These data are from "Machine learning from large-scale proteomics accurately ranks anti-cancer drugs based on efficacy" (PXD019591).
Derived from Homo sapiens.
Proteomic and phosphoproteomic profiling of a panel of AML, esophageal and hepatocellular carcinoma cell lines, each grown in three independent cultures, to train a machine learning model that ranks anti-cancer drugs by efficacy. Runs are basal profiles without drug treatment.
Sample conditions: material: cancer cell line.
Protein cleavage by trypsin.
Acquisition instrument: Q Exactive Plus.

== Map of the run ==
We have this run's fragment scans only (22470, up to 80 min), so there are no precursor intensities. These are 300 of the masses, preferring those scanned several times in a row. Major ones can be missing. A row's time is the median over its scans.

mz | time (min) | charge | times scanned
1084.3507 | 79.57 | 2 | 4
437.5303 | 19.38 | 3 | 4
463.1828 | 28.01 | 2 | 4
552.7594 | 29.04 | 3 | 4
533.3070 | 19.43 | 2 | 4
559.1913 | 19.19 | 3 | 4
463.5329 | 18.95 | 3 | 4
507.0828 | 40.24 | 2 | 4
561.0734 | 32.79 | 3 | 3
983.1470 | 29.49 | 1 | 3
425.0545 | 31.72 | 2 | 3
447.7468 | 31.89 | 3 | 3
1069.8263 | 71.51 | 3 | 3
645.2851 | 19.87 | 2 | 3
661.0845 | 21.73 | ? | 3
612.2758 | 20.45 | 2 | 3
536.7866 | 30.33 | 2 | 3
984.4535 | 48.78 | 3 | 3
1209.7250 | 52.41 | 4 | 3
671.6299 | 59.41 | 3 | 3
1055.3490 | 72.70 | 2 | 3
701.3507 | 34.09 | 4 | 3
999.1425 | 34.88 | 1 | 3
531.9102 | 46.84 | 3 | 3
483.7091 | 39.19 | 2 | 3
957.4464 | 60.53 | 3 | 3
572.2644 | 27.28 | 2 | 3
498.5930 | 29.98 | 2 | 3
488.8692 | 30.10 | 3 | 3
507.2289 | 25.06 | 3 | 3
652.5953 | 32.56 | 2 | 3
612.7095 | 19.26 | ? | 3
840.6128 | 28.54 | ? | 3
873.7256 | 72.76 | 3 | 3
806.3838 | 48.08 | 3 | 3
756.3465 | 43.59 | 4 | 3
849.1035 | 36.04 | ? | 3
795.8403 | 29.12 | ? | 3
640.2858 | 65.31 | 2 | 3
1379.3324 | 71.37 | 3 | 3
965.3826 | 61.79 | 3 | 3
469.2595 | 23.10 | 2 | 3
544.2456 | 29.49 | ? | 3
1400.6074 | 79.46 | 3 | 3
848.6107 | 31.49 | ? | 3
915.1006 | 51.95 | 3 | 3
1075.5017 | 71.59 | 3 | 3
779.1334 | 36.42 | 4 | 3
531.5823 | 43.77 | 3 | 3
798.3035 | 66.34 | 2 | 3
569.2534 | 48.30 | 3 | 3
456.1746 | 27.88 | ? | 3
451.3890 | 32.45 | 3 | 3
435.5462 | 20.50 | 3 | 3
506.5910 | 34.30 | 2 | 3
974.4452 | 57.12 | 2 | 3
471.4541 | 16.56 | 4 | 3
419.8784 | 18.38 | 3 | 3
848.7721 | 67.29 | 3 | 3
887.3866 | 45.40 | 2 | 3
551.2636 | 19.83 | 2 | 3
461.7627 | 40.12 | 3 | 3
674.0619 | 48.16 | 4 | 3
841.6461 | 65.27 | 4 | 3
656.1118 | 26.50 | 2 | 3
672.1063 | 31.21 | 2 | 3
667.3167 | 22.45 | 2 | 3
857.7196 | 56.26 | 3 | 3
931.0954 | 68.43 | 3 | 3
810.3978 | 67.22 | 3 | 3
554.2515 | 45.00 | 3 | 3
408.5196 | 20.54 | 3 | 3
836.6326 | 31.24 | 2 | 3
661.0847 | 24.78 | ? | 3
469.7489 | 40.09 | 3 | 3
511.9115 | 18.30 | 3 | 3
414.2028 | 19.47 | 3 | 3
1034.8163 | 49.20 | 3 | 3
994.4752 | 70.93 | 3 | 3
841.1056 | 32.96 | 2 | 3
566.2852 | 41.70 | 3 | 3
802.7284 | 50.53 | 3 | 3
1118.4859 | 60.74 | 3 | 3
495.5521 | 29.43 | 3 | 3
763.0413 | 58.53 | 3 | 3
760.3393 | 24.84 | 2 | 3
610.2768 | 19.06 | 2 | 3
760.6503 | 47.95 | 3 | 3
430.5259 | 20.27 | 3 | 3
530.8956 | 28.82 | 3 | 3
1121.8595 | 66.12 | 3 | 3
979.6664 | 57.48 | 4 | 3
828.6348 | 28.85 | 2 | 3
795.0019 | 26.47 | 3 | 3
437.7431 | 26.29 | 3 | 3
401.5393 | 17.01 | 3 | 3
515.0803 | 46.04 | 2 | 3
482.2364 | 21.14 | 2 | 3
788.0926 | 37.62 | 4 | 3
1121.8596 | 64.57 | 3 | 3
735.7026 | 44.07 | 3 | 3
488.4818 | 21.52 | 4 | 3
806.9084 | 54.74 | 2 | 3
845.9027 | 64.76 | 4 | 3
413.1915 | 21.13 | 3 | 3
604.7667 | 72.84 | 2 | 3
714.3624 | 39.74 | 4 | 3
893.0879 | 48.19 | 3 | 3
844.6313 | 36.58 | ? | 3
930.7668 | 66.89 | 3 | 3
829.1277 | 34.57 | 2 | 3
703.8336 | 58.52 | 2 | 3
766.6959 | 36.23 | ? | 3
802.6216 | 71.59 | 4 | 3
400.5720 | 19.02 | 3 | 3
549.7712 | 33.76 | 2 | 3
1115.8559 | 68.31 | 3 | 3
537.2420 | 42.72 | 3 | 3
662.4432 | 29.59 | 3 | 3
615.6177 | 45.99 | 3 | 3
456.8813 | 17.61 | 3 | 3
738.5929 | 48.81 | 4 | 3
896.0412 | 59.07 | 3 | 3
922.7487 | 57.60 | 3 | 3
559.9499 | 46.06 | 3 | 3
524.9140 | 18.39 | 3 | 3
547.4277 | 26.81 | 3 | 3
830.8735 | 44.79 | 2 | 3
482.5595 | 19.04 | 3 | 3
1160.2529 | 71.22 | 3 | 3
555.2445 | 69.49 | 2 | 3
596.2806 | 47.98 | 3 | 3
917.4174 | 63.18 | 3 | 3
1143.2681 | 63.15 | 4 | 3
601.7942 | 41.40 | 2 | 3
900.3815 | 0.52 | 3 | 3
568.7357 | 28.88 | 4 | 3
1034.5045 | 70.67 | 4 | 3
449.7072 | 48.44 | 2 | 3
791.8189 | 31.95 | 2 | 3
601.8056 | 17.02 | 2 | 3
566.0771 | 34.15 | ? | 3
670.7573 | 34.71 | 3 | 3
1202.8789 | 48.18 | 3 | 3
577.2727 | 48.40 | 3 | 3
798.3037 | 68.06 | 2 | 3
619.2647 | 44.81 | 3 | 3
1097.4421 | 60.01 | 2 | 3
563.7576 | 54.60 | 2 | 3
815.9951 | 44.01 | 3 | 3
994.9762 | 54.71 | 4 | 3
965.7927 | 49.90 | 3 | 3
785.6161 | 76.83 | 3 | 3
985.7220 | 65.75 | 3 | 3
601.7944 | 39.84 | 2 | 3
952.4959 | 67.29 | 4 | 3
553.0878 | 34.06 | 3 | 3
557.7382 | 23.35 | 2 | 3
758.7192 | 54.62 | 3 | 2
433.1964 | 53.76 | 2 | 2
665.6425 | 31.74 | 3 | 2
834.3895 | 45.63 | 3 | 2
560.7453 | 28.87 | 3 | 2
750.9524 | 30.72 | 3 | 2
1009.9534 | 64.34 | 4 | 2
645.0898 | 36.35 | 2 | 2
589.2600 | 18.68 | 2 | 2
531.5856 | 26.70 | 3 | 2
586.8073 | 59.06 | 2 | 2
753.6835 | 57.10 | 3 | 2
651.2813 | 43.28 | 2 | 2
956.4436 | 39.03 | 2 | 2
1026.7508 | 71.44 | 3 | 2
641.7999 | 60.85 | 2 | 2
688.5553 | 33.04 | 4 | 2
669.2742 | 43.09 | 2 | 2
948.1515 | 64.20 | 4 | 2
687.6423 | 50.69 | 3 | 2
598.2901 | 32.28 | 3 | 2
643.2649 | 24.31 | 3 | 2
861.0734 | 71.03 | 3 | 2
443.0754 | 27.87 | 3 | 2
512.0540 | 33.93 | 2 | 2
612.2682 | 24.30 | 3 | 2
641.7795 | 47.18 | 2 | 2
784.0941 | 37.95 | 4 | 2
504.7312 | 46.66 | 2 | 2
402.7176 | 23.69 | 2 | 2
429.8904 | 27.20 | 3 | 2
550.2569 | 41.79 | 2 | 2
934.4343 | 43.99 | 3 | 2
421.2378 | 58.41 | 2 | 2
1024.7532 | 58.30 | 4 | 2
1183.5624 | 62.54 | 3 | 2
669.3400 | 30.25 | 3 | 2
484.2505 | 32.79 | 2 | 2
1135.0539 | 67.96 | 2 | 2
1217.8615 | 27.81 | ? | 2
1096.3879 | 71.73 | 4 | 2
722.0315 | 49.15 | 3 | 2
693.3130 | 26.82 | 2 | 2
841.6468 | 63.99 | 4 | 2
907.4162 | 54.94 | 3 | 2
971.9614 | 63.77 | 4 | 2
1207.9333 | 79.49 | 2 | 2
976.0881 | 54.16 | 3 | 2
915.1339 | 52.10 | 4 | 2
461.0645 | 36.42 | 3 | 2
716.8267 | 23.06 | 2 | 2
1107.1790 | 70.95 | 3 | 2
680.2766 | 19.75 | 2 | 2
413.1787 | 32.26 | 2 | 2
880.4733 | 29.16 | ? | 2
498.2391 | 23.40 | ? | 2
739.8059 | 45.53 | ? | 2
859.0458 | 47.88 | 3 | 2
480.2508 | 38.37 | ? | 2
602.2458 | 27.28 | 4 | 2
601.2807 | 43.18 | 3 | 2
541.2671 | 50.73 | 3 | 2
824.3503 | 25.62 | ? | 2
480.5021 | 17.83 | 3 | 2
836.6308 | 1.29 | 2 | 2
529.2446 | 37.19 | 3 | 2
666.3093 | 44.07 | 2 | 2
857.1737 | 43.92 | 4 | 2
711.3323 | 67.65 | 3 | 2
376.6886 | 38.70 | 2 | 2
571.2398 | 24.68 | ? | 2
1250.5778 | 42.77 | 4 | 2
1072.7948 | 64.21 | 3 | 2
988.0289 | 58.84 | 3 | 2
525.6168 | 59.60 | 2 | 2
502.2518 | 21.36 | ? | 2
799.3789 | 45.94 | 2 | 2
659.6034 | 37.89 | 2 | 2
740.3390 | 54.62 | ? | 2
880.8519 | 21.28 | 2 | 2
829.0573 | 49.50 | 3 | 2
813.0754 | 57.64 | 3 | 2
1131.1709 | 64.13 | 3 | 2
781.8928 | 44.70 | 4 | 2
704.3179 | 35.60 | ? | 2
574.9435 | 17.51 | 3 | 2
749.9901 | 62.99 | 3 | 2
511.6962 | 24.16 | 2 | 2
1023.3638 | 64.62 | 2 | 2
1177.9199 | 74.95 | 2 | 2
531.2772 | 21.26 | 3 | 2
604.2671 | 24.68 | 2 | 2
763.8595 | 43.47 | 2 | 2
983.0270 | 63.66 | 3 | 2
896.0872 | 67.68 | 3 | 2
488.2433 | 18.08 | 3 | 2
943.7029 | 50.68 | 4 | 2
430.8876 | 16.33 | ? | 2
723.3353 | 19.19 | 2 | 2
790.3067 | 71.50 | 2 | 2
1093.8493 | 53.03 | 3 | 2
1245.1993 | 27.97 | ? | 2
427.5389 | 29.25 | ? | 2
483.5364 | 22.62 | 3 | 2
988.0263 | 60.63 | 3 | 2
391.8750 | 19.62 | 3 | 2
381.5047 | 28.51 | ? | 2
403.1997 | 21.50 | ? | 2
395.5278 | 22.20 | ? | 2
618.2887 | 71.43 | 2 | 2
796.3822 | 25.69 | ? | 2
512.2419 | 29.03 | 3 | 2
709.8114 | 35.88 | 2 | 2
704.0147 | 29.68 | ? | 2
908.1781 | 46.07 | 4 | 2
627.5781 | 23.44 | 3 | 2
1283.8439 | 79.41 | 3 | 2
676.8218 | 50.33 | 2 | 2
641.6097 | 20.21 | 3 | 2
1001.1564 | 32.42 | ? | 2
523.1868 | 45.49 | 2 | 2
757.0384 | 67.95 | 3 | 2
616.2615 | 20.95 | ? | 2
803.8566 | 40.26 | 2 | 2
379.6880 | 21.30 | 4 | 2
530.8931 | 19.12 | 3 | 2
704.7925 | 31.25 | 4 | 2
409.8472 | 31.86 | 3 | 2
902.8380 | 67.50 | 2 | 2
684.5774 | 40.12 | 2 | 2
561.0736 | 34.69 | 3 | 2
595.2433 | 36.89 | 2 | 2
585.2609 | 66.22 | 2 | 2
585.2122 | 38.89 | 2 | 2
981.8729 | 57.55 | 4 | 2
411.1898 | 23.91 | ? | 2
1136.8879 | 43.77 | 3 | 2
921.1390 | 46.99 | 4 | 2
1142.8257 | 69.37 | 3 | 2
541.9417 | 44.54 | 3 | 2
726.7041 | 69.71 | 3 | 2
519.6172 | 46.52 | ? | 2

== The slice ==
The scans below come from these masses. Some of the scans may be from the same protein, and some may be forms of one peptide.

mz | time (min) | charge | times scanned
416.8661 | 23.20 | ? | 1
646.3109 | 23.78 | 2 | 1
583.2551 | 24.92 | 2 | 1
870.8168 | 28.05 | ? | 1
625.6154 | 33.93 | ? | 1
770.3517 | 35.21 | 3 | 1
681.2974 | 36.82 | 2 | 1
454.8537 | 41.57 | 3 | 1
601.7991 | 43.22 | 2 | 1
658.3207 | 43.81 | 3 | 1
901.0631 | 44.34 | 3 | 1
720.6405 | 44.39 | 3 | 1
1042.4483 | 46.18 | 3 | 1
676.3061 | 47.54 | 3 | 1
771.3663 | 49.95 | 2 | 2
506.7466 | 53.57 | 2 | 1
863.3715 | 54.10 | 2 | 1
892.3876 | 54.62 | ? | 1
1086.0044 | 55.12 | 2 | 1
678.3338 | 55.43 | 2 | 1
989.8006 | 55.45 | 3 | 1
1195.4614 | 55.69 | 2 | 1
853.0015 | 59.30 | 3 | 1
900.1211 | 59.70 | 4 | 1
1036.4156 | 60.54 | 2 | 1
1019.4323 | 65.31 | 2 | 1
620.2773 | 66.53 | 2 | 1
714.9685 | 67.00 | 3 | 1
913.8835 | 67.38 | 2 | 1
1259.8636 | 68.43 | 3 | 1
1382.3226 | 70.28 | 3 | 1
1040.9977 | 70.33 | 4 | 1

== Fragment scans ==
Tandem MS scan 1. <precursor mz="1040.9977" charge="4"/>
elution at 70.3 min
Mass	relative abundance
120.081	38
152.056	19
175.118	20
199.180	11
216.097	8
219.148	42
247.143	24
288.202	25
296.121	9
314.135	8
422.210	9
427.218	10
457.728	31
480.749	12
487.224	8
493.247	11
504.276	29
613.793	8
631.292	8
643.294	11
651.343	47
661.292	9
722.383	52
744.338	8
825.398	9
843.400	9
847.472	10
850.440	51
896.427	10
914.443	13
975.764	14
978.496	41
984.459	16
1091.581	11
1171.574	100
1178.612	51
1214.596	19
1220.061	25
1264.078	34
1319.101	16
Fragment assignments:
175.118 → y1 +R
288.202 → y2 +L
504.276 → y4 +SE
651.343 → y5 +F
722.383 → y6 +A
850.440 → y7 +Q
978.496 → y8 +Q
1091.581 → y9 +L
1178.612 → y10 +S
247.143 → b2 +VF
480.749 → y8-H2O²⁺
1264.078 → b25-H3PO4²⁺
219.148 → a2
296.121 → int(PSE-H2O)
314.135 → int(PSE)
427.218 → int(PSEI)
643.294 → int(PSEITD)
120.081 → imm F
Plausible peptides: {"VFPSEITDTVAASTAQS(+79.97)PGM(+15.99)NLSHSASSLSLQQAFSELR": "40%", "VFPSEITDTVAAS(+79.97)TAQSPGM(+15.99)NLSHSASSLSLQQAFSELR": "5%", "VFPS(+79.97)EITDTVAASTAQSPGM(+15.99)NLSHSASSLSLQQAFSELR": "5%", "VFPSEITDTVAASTAQSPGM(+15.99)NLSHSAS(+79.97)SLSLQQAFSELR": "5%"}
From: Serine/threonine-protein kinase WNK1 (WNK1, Q9H4A3), if the peptide is right

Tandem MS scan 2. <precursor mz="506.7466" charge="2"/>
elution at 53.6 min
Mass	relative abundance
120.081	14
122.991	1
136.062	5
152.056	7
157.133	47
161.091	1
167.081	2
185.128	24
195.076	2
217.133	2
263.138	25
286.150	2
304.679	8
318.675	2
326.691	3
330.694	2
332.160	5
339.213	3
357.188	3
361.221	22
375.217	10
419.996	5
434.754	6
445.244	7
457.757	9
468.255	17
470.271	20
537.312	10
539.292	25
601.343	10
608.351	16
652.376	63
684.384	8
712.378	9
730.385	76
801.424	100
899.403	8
Fragment assignments:
263.138 → y2 +PF
899.403 → y7
185.128 → b2 +LA
470.271 → b4 +ER
332.160 → y3-H3PO4
445.244 → y4-H3PO4
601.343 → y5-H3PO4
730.385 → y6-H3PO4
801.424 → y7-H3PO4
652.376 → b6-H3PO4
326.691 → b6-H3PO4²⁺
375.217 → b7-H3PO4²⁺
157.133 → a2
457.757 → precursor-H3PO4²⁺
286.150 → int(ER)
357.188 → int(AER)
120.081 → imm F
Plausible peptides: {"LAERLS(+79.97)PF": "99%"}
From: Trinucleotide repeat-containing gene 18 protein (TNRC18, O15417)

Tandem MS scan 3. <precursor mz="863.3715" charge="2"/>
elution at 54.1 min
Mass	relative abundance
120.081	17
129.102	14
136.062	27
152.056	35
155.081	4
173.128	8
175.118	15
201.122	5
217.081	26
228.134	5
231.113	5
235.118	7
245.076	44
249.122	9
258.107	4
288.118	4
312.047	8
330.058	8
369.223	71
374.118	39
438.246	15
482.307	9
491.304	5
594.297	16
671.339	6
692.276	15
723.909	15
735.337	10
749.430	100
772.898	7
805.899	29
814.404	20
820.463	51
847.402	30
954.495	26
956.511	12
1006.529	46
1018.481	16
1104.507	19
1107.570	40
Fragment assignments:
175.118 → y1 +R
369.223 → y3 +PP
847.402 → y7
1104.507 → y10 +GEA
245.076 → b2 +DE
374.118 → b3 +E
438.246 → y4-H3PO4
749.430 → y7-H3PO4
820.463 → y8-H3PO4
1006.529 → y10-H3PO4
1107.570 → y11-H3PO4
217.081 → a2
231.113 → int(FT-H2O)
249.122 → int(FT)
258.107 → int(GEA)
288.118 → int(TGE)
120.081 → imm F
Plausible peptides: {"DEEFTGEAPTLS(+79.97)PPR": "98%"}
From: Serine/threonine-protein kinase N1 (PKN1, Q16512)

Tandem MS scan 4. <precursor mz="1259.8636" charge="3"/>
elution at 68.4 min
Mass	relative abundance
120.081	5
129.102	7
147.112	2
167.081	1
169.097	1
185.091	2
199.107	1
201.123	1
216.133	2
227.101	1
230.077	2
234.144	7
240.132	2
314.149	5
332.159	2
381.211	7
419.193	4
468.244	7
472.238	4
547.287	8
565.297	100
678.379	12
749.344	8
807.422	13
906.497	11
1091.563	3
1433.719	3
Fragment assignments:
147.112 → y1 +K
234.144 → y2 +S
381.211 → y3 +F
468.244 → y4 +S
565.297 → y5 +P
678.379 → y6 +I
807.422 → y7 +E
906.497 → y8 +V
1091.563 → y10 +NA
1433.719 → y13 +LND
472.238 → b4
749.344 → b6 +YN
129.102 → y1-H2O
216.133 → y2-H2O
547.287 → y5-H2O
201.123 → a2
167.081 → int(PS-H2O)
185.091 → int(PS)
230.077 → int(ND)
314.149 → int(PSF-H2O)
332.159 → int(PSF)
419.193 → int(PSFS)
120.081 → imm F
Plausible peptides: {"VEKDYNDLFDGDDM(+15.99)S(+79.97)NAGDFLNDNAVEIPSFSK": "90%"}
From: WD repeat and HMG-box DNA-binding protein 1 (WDHD1, O75717)

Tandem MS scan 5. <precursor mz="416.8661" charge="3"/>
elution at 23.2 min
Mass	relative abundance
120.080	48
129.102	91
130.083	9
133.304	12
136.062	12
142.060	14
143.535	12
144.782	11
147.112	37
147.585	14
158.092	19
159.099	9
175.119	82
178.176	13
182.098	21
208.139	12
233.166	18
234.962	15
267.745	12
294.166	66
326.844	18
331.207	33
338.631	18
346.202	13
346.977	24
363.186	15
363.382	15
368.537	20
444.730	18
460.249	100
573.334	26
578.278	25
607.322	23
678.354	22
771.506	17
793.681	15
Fragment assignments:
175.119 → y1 +R
331.207 → y3 +GV
460.249 → y4 +E
573.334 → y5 +I
294.166 → b2 +RH
147.585 → b2²⁺
338.631 → b5²⁺ +S(+79.97)SQ
158.092 → y1-NH3
363.186 → b3-H3PO4
182.098 → b3-H3PO4²⁺
578.278 → b5-H3PO4
Plausible peptides: {"RHS(+79.97)SQIEGVR": "80%", "RHSS(+79.97)QIEGVR": "15%"}
From: Bromodomain and WD repeat-containing protein 3 (BRWD3, Q6RI45)

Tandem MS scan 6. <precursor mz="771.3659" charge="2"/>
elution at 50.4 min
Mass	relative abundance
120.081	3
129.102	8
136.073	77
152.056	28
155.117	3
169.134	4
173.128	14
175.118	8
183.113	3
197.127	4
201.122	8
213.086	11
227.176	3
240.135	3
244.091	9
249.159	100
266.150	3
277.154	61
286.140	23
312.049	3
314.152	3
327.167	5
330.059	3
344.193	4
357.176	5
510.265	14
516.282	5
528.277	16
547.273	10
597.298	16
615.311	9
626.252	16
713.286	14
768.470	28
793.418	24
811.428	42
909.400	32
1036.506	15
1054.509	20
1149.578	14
Fragment assignments:
626.252 → y5
713.286 → y6 +S
909.400 → y8 +PV
277.154 → b2 +YL
129.102 → y1-H2O
344.193 → y3-H3PO4
528.277 → y5-H3PO4
1054.509 → y11-H3PO4
615.311 → b6-H2O
811.428 → b8-H2O
249.159 → a2
169.134 → int(PV-CO)
197.127 → int(PV)
227.176 → int(LL)
244.091 → int(GDA)
286.140 → int(LGD)
357.176 → int(LGDA)
Plausible peptides: {"YLLGDAPVSPSS(+79.97)QK": "75%", "YLLGDAPVSPS(+79.97)SQK": "10%"}
From: Telomeric repeat-binding factor 2-interacting protein 1 (TERF2IP, Q9NYB0)

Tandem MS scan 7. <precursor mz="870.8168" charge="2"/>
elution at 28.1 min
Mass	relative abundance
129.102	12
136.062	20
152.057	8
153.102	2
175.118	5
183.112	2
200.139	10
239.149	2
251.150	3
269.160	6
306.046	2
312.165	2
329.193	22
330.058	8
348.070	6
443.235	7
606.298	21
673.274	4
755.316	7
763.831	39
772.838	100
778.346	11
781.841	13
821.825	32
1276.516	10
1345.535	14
Fragment assignments:
175.118 → y1 +R
329.193 → y3 +PG
443.235 → y4 +N
606.298 → y5 +Y
778.346 → y7 +GD
200.139 → b2 +KA
312.165 → y3-NH3
1276.516 → y12-H3PO4
183.112 → b2-NH3
269.160 → b3-H3PO4
821.825 → precursor-H3PO4²⁺
Plausible peptides: {"KAS(+79.97)GS(+79.97)ENEGDYNPGR": "99%"}
From: DNA topoisomerase 2-beta (TOP2B, Q02880)

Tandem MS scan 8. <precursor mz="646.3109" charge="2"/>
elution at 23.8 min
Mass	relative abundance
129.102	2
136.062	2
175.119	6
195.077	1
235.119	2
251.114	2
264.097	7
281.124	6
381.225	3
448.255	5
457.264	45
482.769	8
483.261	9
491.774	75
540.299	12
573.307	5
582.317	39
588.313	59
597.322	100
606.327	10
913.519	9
Fragment assignments: no ion series assigned
Plausible peptides: no reliable match

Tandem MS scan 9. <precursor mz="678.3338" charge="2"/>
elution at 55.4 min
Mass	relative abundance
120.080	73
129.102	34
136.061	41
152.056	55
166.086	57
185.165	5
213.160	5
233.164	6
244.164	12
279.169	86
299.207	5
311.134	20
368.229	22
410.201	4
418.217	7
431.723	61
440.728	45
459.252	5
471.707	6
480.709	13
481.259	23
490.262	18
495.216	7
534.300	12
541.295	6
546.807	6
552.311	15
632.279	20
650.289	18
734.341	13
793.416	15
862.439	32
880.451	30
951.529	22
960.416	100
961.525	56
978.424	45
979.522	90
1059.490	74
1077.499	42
Fragment assignments:
166.086 → y1 +F
279.169 → y2 +L
299.207 → b3 +KVA
650.289 → b6 +S(+79.97)PS
978.424 → b10
1077.499 → b11 +V
368.229 → b4-H3PO4
552.311 → b6-H3PO4
632.279 → b6-H2O
880.451 → b10-H3PO4
960.416 → b10-H2O
440.728 → b10-H3PO4²⁺
480.709 → b10-H2O²⁺
979.522 → b11-H3PO4
1059.490 → b11-H2O
490.262 → b11-H3PO4²⁺
546.807 → b12-H3PO4²⁺
185.165 → int(VL-CO)
213.160 → int(VL)
541.295 → int(PSGSVL)
120.080 → imm F
Plausible peptides: {"KVAS(+79.97)PSPSGSVLF": "60%", "KVASPS(+79.97)PSGSVLF": "35%"}
From: Isoform 2 of NADH dehydrogenase [ubiquinone] flavoprotein 3, mitochondrial (NDUFV3, P56181-2)

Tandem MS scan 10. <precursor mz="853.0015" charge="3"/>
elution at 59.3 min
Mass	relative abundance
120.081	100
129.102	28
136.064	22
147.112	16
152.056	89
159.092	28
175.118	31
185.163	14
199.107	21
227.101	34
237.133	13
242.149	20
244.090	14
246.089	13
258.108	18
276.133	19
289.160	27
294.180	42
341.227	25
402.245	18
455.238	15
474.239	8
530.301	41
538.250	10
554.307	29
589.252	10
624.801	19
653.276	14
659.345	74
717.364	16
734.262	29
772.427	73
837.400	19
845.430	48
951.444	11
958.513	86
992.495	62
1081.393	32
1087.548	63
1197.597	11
Fragment assignments:
147.112 → y1 +K
294.180 → y2 +F
538.250 → y4 +ED
653.276 → y5 +D
455.238 → b4
554.307 → b5 +V
717.364 → b6 +Y
845.430 → b7 +Q
992.495 → b8 +F
129.102 → y1-H2O
1081.393 → y9-H3PO4
734.262 → y12-H3PO4²⁺
120.081 → imm F
Plausible peptides: {"FGIHVYQFPEC(+57.02)DS(+79.97)DEDEDFK": "99%"}
From: Isoform 2 of Septin-5 (SEPTIN5, Q99719-2) (or a close relative)
Another precursor seems to contribute: IVVHC(+57.02)NNNQDFQEWLEQLNR, charge 3, m/z 852.74; its peaks: y1 175.118, y2 289.160, y3 402.245, y4 530.301, y5 659.345, y6 772.427, b7 837.400, b8 951.444, y7 958.513, y8 1087.548

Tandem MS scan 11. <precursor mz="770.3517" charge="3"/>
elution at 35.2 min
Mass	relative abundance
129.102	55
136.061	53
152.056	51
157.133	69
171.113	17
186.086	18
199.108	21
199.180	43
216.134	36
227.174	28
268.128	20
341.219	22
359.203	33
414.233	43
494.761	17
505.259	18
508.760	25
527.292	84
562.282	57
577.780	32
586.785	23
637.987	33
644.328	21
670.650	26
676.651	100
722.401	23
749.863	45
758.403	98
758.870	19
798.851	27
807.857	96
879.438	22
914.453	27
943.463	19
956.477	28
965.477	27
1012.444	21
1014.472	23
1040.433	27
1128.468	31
Fragment assignments: no ion series assigned
Plausible peptides: no reliable match

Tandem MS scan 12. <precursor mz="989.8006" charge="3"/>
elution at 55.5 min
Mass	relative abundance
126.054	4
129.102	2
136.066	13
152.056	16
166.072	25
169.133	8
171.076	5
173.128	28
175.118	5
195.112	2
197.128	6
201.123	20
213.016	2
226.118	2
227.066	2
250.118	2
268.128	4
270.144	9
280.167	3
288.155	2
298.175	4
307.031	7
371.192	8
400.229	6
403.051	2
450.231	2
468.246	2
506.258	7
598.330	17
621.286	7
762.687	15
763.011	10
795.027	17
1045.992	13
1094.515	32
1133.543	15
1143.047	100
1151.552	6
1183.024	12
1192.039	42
Fragment assignments:
175.118 → y1 +R
400.229 → y3 +PQ
598.330 → y5 +PT
1192.039 → y21²⁺
201.123 → b2 +TV
288.155 → b3 +S
1045.992 → y19-H3PO4²⁺
1094.515 → y20-H3PO4²⁺
1143.047 → y21-H3PO4²⁺
1183.024 → y21-H2O²⁺
270.144 → b3-H2O
371.192 → b4-H2O
468.246 → b5-H2O
173.128 → a2
169.133 → int(PV-CO)
195.112 → int(PP)
197.128 → int(PV)
226.118 → int(PQ)
280.167 → int(TPV-H2O)
298.175 → int(TPV)
506.258 → int(PPPVD)
621.286 → int(PPPVDD)
Plausible peptides: {"TVSTPVPPPVDDTWLQSASSHS(+79.97)PTPQR": "45%", "TVSTPVPPPVDDTWLQSASS(+79.97)HSPTPQR": "15%", "TVSTPVPPPVDDTWLQSAS(+79.97)SHSPTPQR": "15%", "TVSTPVPPPVDDTWLQS(+79.97)ASSHSPTPQR": "10%"}
From: Dynamin-2 (DNM2, P50570)

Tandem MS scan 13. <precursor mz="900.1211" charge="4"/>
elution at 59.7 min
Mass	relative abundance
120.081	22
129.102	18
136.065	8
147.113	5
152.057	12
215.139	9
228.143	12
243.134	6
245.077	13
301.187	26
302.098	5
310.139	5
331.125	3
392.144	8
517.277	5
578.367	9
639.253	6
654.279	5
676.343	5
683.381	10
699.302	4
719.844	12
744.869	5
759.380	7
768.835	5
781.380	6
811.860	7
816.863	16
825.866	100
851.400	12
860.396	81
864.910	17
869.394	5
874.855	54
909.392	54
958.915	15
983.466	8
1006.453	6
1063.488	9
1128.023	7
Fragment assignments:
147.113 → y1 +K
301.187 → y3 +PG
768.835 → y13²⁺
639.253 → y16³⁺ +PS(+79.97)D
676.343 → b6
1006.453 → b9 +TND
1063.488 → b10 +G
654.279 → b12²⁺ +ED
129.102 → y1-H2O
517.277 → y5-H3PO4
719.844 → y13-H3PO4²⁺
909.392 → y16-H3PO4²⁺
958.915 → y17-H3PO4²⁺
578.367 → b6-H3PO4
759.380 → b7-H2O
302.098 → int(DGE)
331.125 → int(TND)
392.144 → int(DEF)
120.081 → imm F
Plausible peptides: {"VKAS(+79.97)PITNDGEDEFVPS(+79.97)DGLDKDEYTFS(+79.97)PGK": "80%"}
From: DNA topoisomerase 2-beta (TOP2B, Q02880), if the peptide is right

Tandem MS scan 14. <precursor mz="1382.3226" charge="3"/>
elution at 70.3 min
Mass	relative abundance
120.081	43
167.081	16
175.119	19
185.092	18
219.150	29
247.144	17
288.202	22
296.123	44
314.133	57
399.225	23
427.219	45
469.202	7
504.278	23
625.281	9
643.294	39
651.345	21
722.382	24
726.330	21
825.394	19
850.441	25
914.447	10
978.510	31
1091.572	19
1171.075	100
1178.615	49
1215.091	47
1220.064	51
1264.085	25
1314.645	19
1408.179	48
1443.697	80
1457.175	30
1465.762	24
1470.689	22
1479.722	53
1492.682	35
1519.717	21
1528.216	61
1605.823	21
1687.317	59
Fragment assignments:
175.119 → y1 +R
288.202 → y2 +L
504.278 → y4 +SE
651.345 → y5 +F
722.382 → y6 +A
850.441 → y7 +Q
1178.615 → y10 +SLQ
1465.762 → y13 +SSL
1264.085 → y23²⁺
247.144 → b2 +VF
1605.823 → y15-H3PO4
1215.091 → y23-H3PO4²⁺
1314.645 → y25-H3PO4²⁺
1479.722 → y29-H3PO4²⁺
219.150 → a2
167.081 → int(PS-H2O)
185.092 → int(PS)
296.123 → int(PSE-H2O)
314.133 → int(PSE)
427.219 → int(PSEI)
643.294 → int(PSEITD)
120.081 → imm F
Plausible peptides: {"VFPSEITDTVAASTAQSPGMNLSHS(+79.97)ASSLSLQQAFSELR": "55%", "VFPSEITDTVAASTAQS(+79.97)PGMNLSHSASSLSLQQAFSELR": "15%", "VFPSEITDTVAASTAQSPGMNLS(+79.97)HSASSLSLQQAFSELR": "10%", "VFPSEITDTVAASTAQSPGMNLSHSAS(+79.97)SLSLQQAFSELR": "5%"}
From: Serine/threonine-protein kinase WNK1 (WNK1, Q9H4A3)

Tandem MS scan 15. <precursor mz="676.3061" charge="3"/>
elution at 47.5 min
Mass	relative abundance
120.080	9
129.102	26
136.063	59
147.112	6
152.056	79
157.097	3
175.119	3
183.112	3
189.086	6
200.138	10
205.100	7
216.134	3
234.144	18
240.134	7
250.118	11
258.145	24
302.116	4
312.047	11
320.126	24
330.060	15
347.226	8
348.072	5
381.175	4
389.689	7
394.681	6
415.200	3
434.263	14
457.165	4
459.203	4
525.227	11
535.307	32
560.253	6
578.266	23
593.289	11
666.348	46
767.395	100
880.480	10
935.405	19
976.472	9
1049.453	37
Fragment assignments:
147.112 → y1 +K
234.144 → y2 +S
347.226 → y3 +L
434.263 → y4 +S
535.307 → y5 +T
666.348 → y6 +M
767.395 → y7 +T
880.480 → y8 +I
258.145 → b2 +KE
593.289 → b5 +TSF
129.102 → y1-H2O
216.134 → y2-H2O
240.134 → b2-H2O
935.405 → b9-H3PO4
1049.453 → b10-H3PO4
525.227 → b10-H3PO4²⁺
189.086 → int(TS)
302.116 → int(MTS-H2O)
320.126 → int(MTS)
120.080 → imm F
Plausible peptides: {"KETSFGS(+79.97)SENITMTSLSK": "45%", "KETSFGSS(+79.97)ENITMTSLSK": "45%"}
From: Synergin gamma (SYNRG, Q9UMZ2)

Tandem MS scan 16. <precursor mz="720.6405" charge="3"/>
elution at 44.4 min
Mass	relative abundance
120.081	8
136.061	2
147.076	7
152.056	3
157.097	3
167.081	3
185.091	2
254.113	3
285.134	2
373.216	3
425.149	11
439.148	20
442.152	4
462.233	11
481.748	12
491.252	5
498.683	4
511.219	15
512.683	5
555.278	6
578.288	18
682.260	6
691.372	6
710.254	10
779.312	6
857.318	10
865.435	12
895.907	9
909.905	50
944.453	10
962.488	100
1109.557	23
Fragment assignments:
491.252 → y4
578.288 → y5 +S
691.372 → y6 +I
865.435 → y8 +SS
962.488 → y9 +P
481.748 → y9²⁺
1109.557 → y10 +F
555.278 → y10²⁺
895.907 → y16-H3PO4²⁺
254.113 → b3-H2O
147.076 → a2
157.097 → int(SP-CO)
167.081 → int(SP-H2O)
185.091 → int(SP)
285.134 → int(HF)
120.081 → imm F
Plausible peptides: {"SSPS(+79.97)TENMHFPSSISSQTR": "45%", "SSPST(+79.97)ENMHFPSSISSQTR": "25%", "SS(+79.97)PSTENMHFPSSISSQTR": "20%"}
From: C-myc promoter-binding protein (DENND4A, Q7Z401)

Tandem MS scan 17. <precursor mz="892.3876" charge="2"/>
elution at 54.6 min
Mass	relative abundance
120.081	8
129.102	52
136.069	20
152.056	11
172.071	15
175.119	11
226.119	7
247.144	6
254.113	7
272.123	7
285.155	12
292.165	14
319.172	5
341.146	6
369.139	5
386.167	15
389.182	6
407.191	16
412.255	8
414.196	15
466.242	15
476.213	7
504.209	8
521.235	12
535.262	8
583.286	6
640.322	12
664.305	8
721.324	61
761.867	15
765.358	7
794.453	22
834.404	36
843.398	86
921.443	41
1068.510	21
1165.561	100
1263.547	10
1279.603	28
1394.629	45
Fragment assignments:
175.119 → y1 +R
319.172 → y3 +GS
466.242 → y4 +F
1263.547 → y11
292.165 → b2 +YK
407.191 → b3 +D
521.235 → b4 +N
765.358 → b6 +PF
535.262 → y5-H3PO4
664.305 → y6-H3PO4
721.324 → y7-H3PO4
834.404 → y8-H3PO4
921.443 → y9-H3PO4
1068.510 → y10-H3PO4
1165.561 → y11-H3PO4
583.286 → y11-H3PO4²⁺
1279.603 → y12-H3PO4
1394.629 → y13-H3PO4
761.867 → y14-H3PO4²⁺
389.182 → b3-H2O
504.209 → b4-NH3
843.398 → precursor-H3PO4²⁺
120.081 → imm F
Plausible peptides: {"YKDNPFSLGES(+79.97)FGSR": "99%"}
From: ADP-ribosylation factor GTPase-activating protein 2 (ARFGAP2, Q8N6H7)

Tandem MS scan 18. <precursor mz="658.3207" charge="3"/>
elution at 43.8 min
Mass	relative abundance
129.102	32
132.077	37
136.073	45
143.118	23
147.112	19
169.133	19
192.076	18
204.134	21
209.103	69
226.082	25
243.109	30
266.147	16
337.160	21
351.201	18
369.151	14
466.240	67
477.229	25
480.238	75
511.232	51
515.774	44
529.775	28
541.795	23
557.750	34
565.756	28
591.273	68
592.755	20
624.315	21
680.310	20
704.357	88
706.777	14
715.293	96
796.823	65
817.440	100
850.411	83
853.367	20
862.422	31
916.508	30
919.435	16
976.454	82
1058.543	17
Fragment assignments:
147.112 → y1 +K
204.134 → y2 +G
477.229 → y5 +SGE
591.273 → y6 +N
704.357 → y7 +L
817.440 → y8 +I
916.508 → y9 +V
209.103 → b2 +AH
337.160 → b3 +Q
680.310 → b8
129.102 → y1-H2O
541.795 → y11-H3PO4²⁺
862.422 → b10-H3PO4
480.238 → b11-H3PO4²⁺
1058.543 → b12-H3PO4
529.775 → b12-H3PO4²⁺
Plausible peptides: {"AHQGTGAGIS(+79.97)PVILNSGEGK": "99%"}
From: mRNA-decapping enzyme 1B (DCP1B, Q8IZD4)

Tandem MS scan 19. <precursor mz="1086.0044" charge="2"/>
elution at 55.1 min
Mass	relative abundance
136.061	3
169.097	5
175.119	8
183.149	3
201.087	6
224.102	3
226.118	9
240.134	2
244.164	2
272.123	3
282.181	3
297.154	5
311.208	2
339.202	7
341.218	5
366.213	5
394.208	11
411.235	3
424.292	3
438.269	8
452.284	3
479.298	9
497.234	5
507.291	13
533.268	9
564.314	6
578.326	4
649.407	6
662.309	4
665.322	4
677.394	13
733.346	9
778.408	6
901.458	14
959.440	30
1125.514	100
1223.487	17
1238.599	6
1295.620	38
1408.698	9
Fragment assignments:
175.119 → y1 +R
533.268 → y5
662.309 → y6 +E
733.346 → y7 +A
959.440 → y9 +PE
1223.487 → y11 +PS(+79.97)
201.087 → b2 +AE
272.123 → b3 +A
497.234 → b6 +PAG
665.322 → b8 +PA
778.408 → b9 +L
1125.514 → y11-H3PO4
1238.599 → y12-H3PO4
1295.620 → y13-H3PO4
1408.698 → y14-H3PO4
901.458 → y19-H3PO4²⁺
169.097 → int(AP)
226.118 → int(PAG)
240.134 → int(APA)
282.181 → int(PAL)
297.154 → int(APAG)
339.202 → int(GPAL)
394.208 → int(PAGPA)
452.284 → int(PALGL)
507.291 → int(PAGPAL)
Plausible peptides: {"AEAPAGPALGLPS(+79.97)PEAESGVDR": "99%"}
From: Nuclear cap-binding protein subunit 3 (NCBP3, Q53F19)

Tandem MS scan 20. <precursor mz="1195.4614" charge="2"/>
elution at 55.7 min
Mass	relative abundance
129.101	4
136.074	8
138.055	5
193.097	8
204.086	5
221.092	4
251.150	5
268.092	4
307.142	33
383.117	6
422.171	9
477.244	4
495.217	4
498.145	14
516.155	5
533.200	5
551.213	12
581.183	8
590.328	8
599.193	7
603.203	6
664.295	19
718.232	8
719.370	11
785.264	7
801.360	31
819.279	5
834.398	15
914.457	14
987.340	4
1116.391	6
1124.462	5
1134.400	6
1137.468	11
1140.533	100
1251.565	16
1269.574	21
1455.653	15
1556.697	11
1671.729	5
Fragment assignments:
307.142 → y2 +C(+57.02)K
422.171 → y3 +D
551.213 → y4 +E
664.295 → y5 +L
801.360 → y6 +H
1140.533 → y9 +PEI
1269.574 → y10 +E
1455.653 → y11 +W
1556.697 → y12 +T
1671.729 → y13 +D
221.092 → b2 +GY
129.101 → y1-H2O
533.200 → y4-H2O
1251.565 → y10-H2O
193.097 → a2
251.150 → int(IH)
477.244 → int(PEIH)
495.217 → int(HLED)
590.328 → int(PEIHL)
719.370 → int(PEIHLE)
136.074 → imm Y
Plausible peptides: {"GYTS(+79.97)DDDTWEPEIHLEDC(+57.02)K": "60%", "GYT(+79.97)SDDDTWEPEIHLEDC(+57.02)K": "30%", "GY(+79.97)TSDDDTWEPEIHLEDC(+57.02)K": "5%"}
From: M-phase phosphoprotein 8 (MPHOSPH8, Q99549)

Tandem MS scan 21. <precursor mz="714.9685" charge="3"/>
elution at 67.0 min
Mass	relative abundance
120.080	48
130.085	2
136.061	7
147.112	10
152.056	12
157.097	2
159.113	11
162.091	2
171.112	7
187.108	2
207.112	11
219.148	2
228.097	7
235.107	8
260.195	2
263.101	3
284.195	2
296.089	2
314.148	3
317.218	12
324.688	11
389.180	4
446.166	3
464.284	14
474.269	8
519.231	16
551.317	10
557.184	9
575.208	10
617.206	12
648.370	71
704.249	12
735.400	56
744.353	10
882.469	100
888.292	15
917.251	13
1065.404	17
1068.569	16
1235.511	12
Fragment assignments:
147.112 → y1 +K
260.195 → y2 +L
317.218 → y3 +G
159.113 → y3²⁺
464.284 → y4 +F
551.317 → y5 +S
648.370 → y6 +P
324.688 → y6²⁺
735.400 → y7 +S
882.469 → y8 +F
1068.569 → y10 +SV
263.101 → b2 +FD
917.251 → b7
130.085 → y1-NH3
446.166 → b4-H3PO4
575.208 → b5-H3PO4
704.249 → b6-H3PO4
235.107 → a2
171.112 → int(GL)
187.108 → int(SV)
389.180 → int(PSFG)
120.080 → imm F
Plausible peptides: {"FDS(+79.97)NEEDSASVFSPSFGLK": "98%"}
From: DNA topoisomerase 2-beta (TOP2B, Q02880)

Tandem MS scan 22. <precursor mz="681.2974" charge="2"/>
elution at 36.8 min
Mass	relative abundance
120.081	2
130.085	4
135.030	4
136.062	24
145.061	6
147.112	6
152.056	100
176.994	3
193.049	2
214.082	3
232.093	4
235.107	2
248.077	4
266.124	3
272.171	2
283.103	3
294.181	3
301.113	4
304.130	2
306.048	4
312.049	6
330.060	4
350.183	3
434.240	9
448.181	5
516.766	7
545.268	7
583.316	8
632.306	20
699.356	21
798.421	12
Fragment assignments:
147.112 → y1 +K
294.181 → y2 +F
145.061 → b2 +SG
232.093 → b3 +S
130.085 → y1-NH3
434.240 → y4-H3PO4
699.356 → y6-H3PO4
350.183 → y6-H3PO4²⁺
798.421 → y7-H3PO4
516.766 → y9-H3PO4²⁺
214.082 → b3-H2O
301.113 → b4-H2O
448.181 → b5-H2O
632.306 → precursor-H3PO4²⁺
120.081 → imm F
Plausible peptides: {"SGSSFVHQAS(+79.97)FK": "99%"}
From: E3 SUMO-protein ligase RanBP2 (RANBP2, P49792)

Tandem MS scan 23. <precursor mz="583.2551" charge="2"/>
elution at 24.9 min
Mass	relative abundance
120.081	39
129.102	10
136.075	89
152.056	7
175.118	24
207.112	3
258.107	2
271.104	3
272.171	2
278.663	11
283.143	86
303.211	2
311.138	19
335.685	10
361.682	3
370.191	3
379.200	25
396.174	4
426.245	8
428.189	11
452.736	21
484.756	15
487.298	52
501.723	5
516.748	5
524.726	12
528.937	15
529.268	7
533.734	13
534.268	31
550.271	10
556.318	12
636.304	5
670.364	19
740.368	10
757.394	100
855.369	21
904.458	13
Fragment assignments:
175.118 → y1 +R
303.211 → y2 +K
487.298 → y4 +PS
855.369 → y7 +SNS(+79.97)
428.189 → y7²⁺
501.723 → y8²⁺ +F
311.138 → b2 +YF
556.318 → y5-H3PO4
278.663 → y5-H3PO4²⁺
670.364 → y6-H3PO4
335.685 → y6-H3PO4²⁺
757.394 → y7-H3PO4
379.200 → y7-H3PO4²⁺
904.458 → y8-H3PO4
452.736 → y8-H3PO4²⁺
283.143 → a2
534.268 → precursor-H3PO4²⁺
120.081 → imm F
136.075 → imm Y
Plausible peptides: {"YFSNS(+79.97)PSKR": "99%"}
From: Retinoblastoma-like protein 2 (RBL2, Q08999)

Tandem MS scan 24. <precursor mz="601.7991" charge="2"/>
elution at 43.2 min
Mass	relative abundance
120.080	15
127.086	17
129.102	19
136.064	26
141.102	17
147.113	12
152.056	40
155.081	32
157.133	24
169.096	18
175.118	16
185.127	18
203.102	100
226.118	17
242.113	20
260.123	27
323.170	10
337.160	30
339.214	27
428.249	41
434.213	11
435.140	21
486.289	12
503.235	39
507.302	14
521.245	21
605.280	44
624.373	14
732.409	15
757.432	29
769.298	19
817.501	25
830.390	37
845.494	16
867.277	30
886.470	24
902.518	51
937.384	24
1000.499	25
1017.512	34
Fragment assignments:
203.102 → y2 +PS
260.123 → y3 +G
605.280 → b5
830.390 → b7 +PQ
1000.499 → b9 +LG
242.113 → y3-H2O
339.214 → b3-H3PO4
507.302 → b5-H3PO4
732.409 → b7-H3PO4
845.494 → b8-H3PO4
902.518 → b9-H3PO4
Plausible peptides: {"RLS(+79.97)PAPQLGPS": "99%"}
From: SUN domain-containing protein 2 (SUN2, Q9UH99)

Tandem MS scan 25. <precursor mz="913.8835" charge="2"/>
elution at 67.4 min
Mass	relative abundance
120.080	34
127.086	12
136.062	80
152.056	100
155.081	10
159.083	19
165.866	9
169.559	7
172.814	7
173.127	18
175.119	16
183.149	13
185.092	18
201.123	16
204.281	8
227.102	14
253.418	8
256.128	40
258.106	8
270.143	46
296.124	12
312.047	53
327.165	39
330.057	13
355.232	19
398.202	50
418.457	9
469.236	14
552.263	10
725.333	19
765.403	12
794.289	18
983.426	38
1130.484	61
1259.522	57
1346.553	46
Fragment assignments:
175.119 → y1 +R
725.333 → y6
983.426 → y8 +EE
1130.484 → y9 +F
1259.522 → y10 +E
1346.553 → y11 +S
201.123 → b2 +SL
270.143 → b3-H3PO4
173.127 → a2
120.080 → imm F
Plausible peptides: {"SLS(+79.97)LSEFEEGSYGWR": "85%", "S(+79.97)LSLSEFEEGSYGWR": "15%"}
From: Solute carrier organic anion transporter family member 4C1 (SLCO4C1, Q6ZQN7)

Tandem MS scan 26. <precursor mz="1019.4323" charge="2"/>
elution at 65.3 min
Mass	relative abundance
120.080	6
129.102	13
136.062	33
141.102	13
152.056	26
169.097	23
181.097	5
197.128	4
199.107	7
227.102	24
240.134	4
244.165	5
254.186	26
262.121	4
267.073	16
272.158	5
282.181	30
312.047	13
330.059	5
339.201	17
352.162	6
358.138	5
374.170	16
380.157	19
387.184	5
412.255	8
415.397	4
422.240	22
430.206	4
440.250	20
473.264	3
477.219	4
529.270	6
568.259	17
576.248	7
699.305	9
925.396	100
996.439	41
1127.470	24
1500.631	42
Fragment assignments:
568.259 → y4
699.305 → y5 +M
925.396 → y7 +PE
996.439 → y8 +A
1127.470 → y9 +M
1500.631 → y12 +PEF
267.073 → b2 +S(+79.97)V
380.157 → b3 +I
129.102 → y1-H2O
387.184 → y3-H2O
169.097 → b2-H3PO4
282.181 → b3-H3PO4
339.201 → b4-H3PO4
440.250 → b5-H3PO4
352.162 → a3
181.097 → int(TP-H2O)
199.107 → int(TP)
227.102 → int(PE)
272.158 → int(IGT)
374.170 → int(PEF)
576.248 → int(PEFMA)
120.080 → imm F
Plausible peptides: {"S(+79.97)VIGTPEFMAPEMYEEK": "99%"}
From: Serine/threonine-protein kinase WNK1 (WNK1, Q9H4A3) (or a close relative)

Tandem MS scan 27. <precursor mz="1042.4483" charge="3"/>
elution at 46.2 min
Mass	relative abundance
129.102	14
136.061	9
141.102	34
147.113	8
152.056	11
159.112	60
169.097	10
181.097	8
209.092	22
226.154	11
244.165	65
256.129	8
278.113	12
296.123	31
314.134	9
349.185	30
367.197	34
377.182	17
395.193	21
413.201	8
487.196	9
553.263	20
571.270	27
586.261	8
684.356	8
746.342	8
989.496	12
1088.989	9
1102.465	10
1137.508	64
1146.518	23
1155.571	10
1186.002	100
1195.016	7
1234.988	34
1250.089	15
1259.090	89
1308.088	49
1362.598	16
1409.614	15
Fragment assignments:
147.113 → y1 +K
244.165 → y2 +P
571.270 → y5 +PDD
684.356 → y6 +L
989.496 → y9 +PAH
314.134 → b3 +EPS
413.201 → b4 +V
129.102 → y1-H2O
226.154 → y2-H2O
553.263 → y5-H2O
1155.571 → y11-H3PO4
1308.088 → y24-H3PO4²⁺
209.092 → b2-H2O
296.123 → b3-H2O
395.193 → b4-H2O
256.129 → int(PAS)
487.196 → int(PASC(+57.02)A)
586.261 → int(PASC(+57.02)AV)
Plausible peptides: {"EPSVPASC(+57.02)AVSATYERS(+79.97)PS(+79.97)PAHLPDDPK": "45%", "EPSVPAS(+79.97)C(+57.02)AVSATYERSPS(+79.97)PAHLPDDPK": "10%", "EPSVPASC(+57.02)AVS(+79.97)ATYERSPS(+79.97)PAHLPDDPK": "10%", "EPSVPASC(+57.02)AVSATY(+79.97)ERSPS(+79.97)PAHLPDDPK": "5%"}
From: La-related protein 4B (LARP4B, Q92615), if the peptide is right

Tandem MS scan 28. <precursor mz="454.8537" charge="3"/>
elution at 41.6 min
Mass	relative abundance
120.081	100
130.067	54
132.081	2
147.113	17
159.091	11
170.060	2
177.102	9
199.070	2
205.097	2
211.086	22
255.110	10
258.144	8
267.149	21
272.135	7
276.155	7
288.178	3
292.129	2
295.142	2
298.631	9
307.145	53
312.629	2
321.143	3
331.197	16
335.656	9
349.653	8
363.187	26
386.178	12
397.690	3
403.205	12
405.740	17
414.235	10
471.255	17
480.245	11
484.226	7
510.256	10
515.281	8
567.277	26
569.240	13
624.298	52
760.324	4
Fragment assignments:
147.113 → y1 +K
276.155 → y2 +E
363.187 → y3 +S
510.256 → y4 +F
567.277 → y5 +G
624.298 → y6 +G
272.135 → b2 +DR
386.178 → b3 +N
258.144 → y2-H2O
130.067 → y2-NH3²⁺
255.110 → b2-NH3
321.143 → b5-H3PO4²⁺
349.653 → b6-H3PO4²⁺
177.102 → int(GF-CO)
205.097 → int(GF)
292.129 → int(GFS)
120.081 → imm F
159.091 → imm W
Plausible peptides: {"DRNS(+79.97)WGGFSEK": "99%"}
From: Atlastin-1 (ATL1, Q8WXF7)

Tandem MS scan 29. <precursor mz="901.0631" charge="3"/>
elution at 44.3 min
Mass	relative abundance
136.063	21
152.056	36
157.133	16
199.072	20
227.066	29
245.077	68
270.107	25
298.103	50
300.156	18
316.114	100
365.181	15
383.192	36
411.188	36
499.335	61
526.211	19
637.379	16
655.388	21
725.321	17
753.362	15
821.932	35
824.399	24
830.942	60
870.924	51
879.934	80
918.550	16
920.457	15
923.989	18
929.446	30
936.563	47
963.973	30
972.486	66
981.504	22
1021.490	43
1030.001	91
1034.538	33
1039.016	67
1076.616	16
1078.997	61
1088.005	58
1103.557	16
Fragment assignments:
499.335 → y4
753.362 → y6 +SS(+79.97)
824.399 → y7 +A
1034.538 → y9 +PL
245.077 → b2 +ED
316.114 → b3 +A
655.388 → y6-H3PO4
920.457 → y8-NH3
936.563 → y9-H3PO4
1103.557 → y10-H3PO4
879.934 → y17-H3PO4²⁺
1088.005 → y21-H3PO4²⁺
227.066 → b2-H2O
298.103 → b3-H2O
411.188 → b4-H2O
526.211 → b5-H2O
300.156 → int(DAL)
Plausible peptides: {"EDALDDSVSSSSVHAS(+79.97)PLASS(+79.97)PVRK": "75%", "EDALDDSVSSSSVHAS(+79.97)PLAS(+79.97)SPVRK": "10%"}
From: E3 SUMO-protein ligase RanBP2 (RANBP2, P49792) (or a close relative)

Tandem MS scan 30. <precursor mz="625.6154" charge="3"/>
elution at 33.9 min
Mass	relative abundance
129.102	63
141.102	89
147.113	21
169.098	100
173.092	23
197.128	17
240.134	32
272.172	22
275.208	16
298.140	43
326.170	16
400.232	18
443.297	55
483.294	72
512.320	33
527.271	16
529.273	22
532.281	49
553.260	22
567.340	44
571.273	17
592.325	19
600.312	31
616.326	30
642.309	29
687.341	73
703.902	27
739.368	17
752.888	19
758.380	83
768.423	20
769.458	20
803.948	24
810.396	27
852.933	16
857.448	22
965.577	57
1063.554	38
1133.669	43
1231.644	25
Fragment assignments:
272.172 → y2 +PR
400.232 → y3 +Q
529.273 → y4 +E
600.312 → y5 +A
687.341 → y6 +S
758.380 → y7 +A
857.448 → y8 +V
Plausible peptides: {"NKTSTTSS(+79.97)MVASAEQPR": "30%", "NKTSTTS(+79.97)SMVASAEQPR": "30%", "NKTS(+79.97)TTSSMVASAEQPR": "15%", "NKTSTT(+79.97)SSMVASAEQPR": "10%"}
From: Protein phosphatase inhibitor 2 (PPP1R2, P41236) (or a close relative)

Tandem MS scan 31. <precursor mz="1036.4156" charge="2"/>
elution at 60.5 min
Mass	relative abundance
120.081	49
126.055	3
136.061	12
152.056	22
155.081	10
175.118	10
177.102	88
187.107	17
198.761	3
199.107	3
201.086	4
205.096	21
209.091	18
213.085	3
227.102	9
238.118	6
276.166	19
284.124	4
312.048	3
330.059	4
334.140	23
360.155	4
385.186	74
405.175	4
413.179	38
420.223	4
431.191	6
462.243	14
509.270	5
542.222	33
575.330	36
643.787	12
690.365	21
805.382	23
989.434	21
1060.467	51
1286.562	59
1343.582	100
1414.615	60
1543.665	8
Fragment assignments:
175.118 → y1 +R
276.166 → y2 +T
462.243 → y3 +W
575.330 → y4 +L
690.365 → y5 +D
805.382 → y6 +D
227.102 → b2 +EP
284.124 → b3 +G
431.191 → b4 +F
989.434 → y8-H3PO4
1060.467 → y9-H3PO4
1286.562 → y11-H3PO4
643.787 → y11-H3PO4²⁺
1343.582 → y12-H3PO4
1414.615 → y13-H3PO4
1543.665 → y14-H3PO4
209.091 → b2-H2O
413.179 → b4-H2O
542.222 → b5-H2O
199.107 → a2
155.081 → int(PG)
177.102 → int(GF-CO)
201.086 → int(EA)
205.096 → int(GF)
334.140 → int(GFE)
405.175 → int(GFEA)
120.081 → imm F
Plausible peptides: {"EPGFEAGPEAS(+79.97)DDDLWTR": "99%"}
From: Trinucleotide repeat-containing gene 18 protein (TNRC18, O15417)

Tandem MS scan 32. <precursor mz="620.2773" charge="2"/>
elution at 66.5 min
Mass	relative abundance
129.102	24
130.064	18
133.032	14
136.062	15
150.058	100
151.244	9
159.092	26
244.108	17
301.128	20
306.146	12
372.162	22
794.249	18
Fragment assignments:
150.058 → y1 +M
Plausible peptides: {"KEGPVAS(+79.97)PPFM": "55%"}
From: Serine/threonine-protein kinase WNK1 (WNK1, Q9H4A3), if the peptide is right

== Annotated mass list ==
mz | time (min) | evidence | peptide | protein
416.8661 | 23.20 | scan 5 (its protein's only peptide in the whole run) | RHS(+79.97)SQIEGVR (site uncertain) | BRWD3 (rests on one peptide)
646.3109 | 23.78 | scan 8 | unassigned | -
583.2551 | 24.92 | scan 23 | YFSNS(+79.97)PSKR | RBL2
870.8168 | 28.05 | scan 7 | KAS(+79.97)GS(+79.97)ENEGDYNPGR | TOP2B
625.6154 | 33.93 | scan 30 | NKTSTTSS(+79.97)MVASAEQPR (site uncertain) | PPP1R2 (or a close relative)
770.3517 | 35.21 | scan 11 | unassigned | -
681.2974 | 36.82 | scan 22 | SGSSFVHQAS(+79.97)FK | RANBP2
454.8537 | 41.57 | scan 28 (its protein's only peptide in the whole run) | DRNS(+79.97)WGGFSEK | ATL1 (rests on one peptide)
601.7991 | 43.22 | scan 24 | RLS(+79.97)PAPQLGPS | SUN2
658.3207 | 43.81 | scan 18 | AHQGTGAGIS(+79.97)PVILNSGEGK | DCP1B
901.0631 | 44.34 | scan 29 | EDALDDSVSSSSVHAS(+79.97)PLASS(+79.97)PVRK (site uncertain) | RANBP2 (or a close relative)
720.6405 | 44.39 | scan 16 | SSPS(+79.97)TENMHFPSSISSQTR (site uncertain) | DENND4A
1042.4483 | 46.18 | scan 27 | EPSVPASC(+57.02)AVSATYERS(+79.97)PS(+79.97)PAHLPDDPK (only a guess) | LARP4B, if the peptide is right
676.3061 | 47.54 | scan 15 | KETSFGS(+79.97)SENITMTSLSK (site uncertain) | SYNRG
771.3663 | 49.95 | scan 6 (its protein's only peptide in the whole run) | YLLGDAPVSPSS(+79.97)QK (site uncertain) | TERF2IP (rests on one peptide)
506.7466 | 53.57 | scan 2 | LAERLS(+79.97)PF | TNRC18
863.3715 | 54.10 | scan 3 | DEEFTGEAPTLS(+79.97)PPR | PKN1
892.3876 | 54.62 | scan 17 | YKDNPFSLGES(+79.97)FGSR | ARFGAP2
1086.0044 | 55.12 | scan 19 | AEAPAGPALGLPS(+79.97)PEAESGVDR | NCBP3
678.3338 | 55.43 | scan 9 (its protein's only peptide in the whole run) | KVAS(+79.97)PSPSGSVLF (site uncertain) | NDUFV3 (rests on one peptide)
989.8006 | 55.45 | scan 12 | TVSTPVPPPVDDTWLQSASSHS(+79.97)PTPQR (site uncertain) | DNM2
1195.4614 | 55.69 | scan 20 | GYTS(+79.97)DDDTWEPEIHLEDC(+57.02)K (site uncertain) | MPHOSPH8
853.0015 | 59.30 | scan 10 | FGIHVYQFPEC(+57.02)DS(+79.97)DEDEDFK | SEPTIN5 (or a close relative)
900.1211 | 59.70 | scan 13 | VKAS(+79.97)PITNDGEDEFVPS(+79.97)DGLDKDEYTFS(+79.97)PGK (uncertain) | TOP2B, if the peptide is right
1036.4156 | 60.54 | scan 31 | EPGFEAGPEAS(+79.97)DDDLWTR | TNRC18
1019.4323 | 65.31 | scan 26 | S(+79.97)VIGTPEFMAPEMYEEK | WNK1 (or a close relative)
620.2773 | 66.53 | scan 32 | KEGPVAS(+79.97)PPFM (uncertain) | WNK1, if the peptide is right
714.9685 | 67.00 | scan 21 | FDS(+79.97)NEEDSASVFSPSFGLK | TOP2B
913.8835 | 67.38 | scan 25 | SLS(+79.97)LSEFEEGSYGWR (site uncertain) | SLCO4C1
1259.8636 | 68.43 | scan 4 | VEKDYNDLFDGDDM(+15.99)S(+79.97)NAGDFLNDNAVEIPSFSK | WDHD1
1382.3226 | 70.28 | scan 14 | VFPSEITDTVAASTAQSPGMNLSHS(+79.97)ASSLSLQQAFSELR (site uncertain) | WNK1
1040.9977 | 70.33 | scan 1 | VFPSEITDTVAASTAQS(+79.97)PGM(+15.99)NLSHSASSLSLQQAFSELR (only a guess) | WNK1, if the peptide is right

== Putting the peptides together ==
- Scans 2 and 31: 2 peptides of Trinucleotide repeat-containing gene 18 protein (TNRC18, O15417). These scans cover residues 258-265 and 1979-1996 of its 2968 residues.
- Scans 7 and 21: 2 peptides of DNA topoisomerase 2-beta (TOP2B, Q02880). These scans cover residues 1464-1482 and 1548-1562 of its 1626 residues. Scan 13 may belong here too.
- Scans 14 and 26: 2 peptides of Serine/threonine-protein kinase WNK1 (WNK1, Q9H4A3). These scans cover residues 382-398 and 1273-1311 of its 2382 residues. 1 of the peptides could also come from a close relative. Scans 1 and 32 may belong here too.
- Scans 22 and 29: 2 peptides of E3 SUMO-protein ligase RanBP2 (RANBP2, P49792). These scans cover residues 1447-1458 and 2231-2255 of its 3224 residues. 1 of the peptides could also come from a close relative.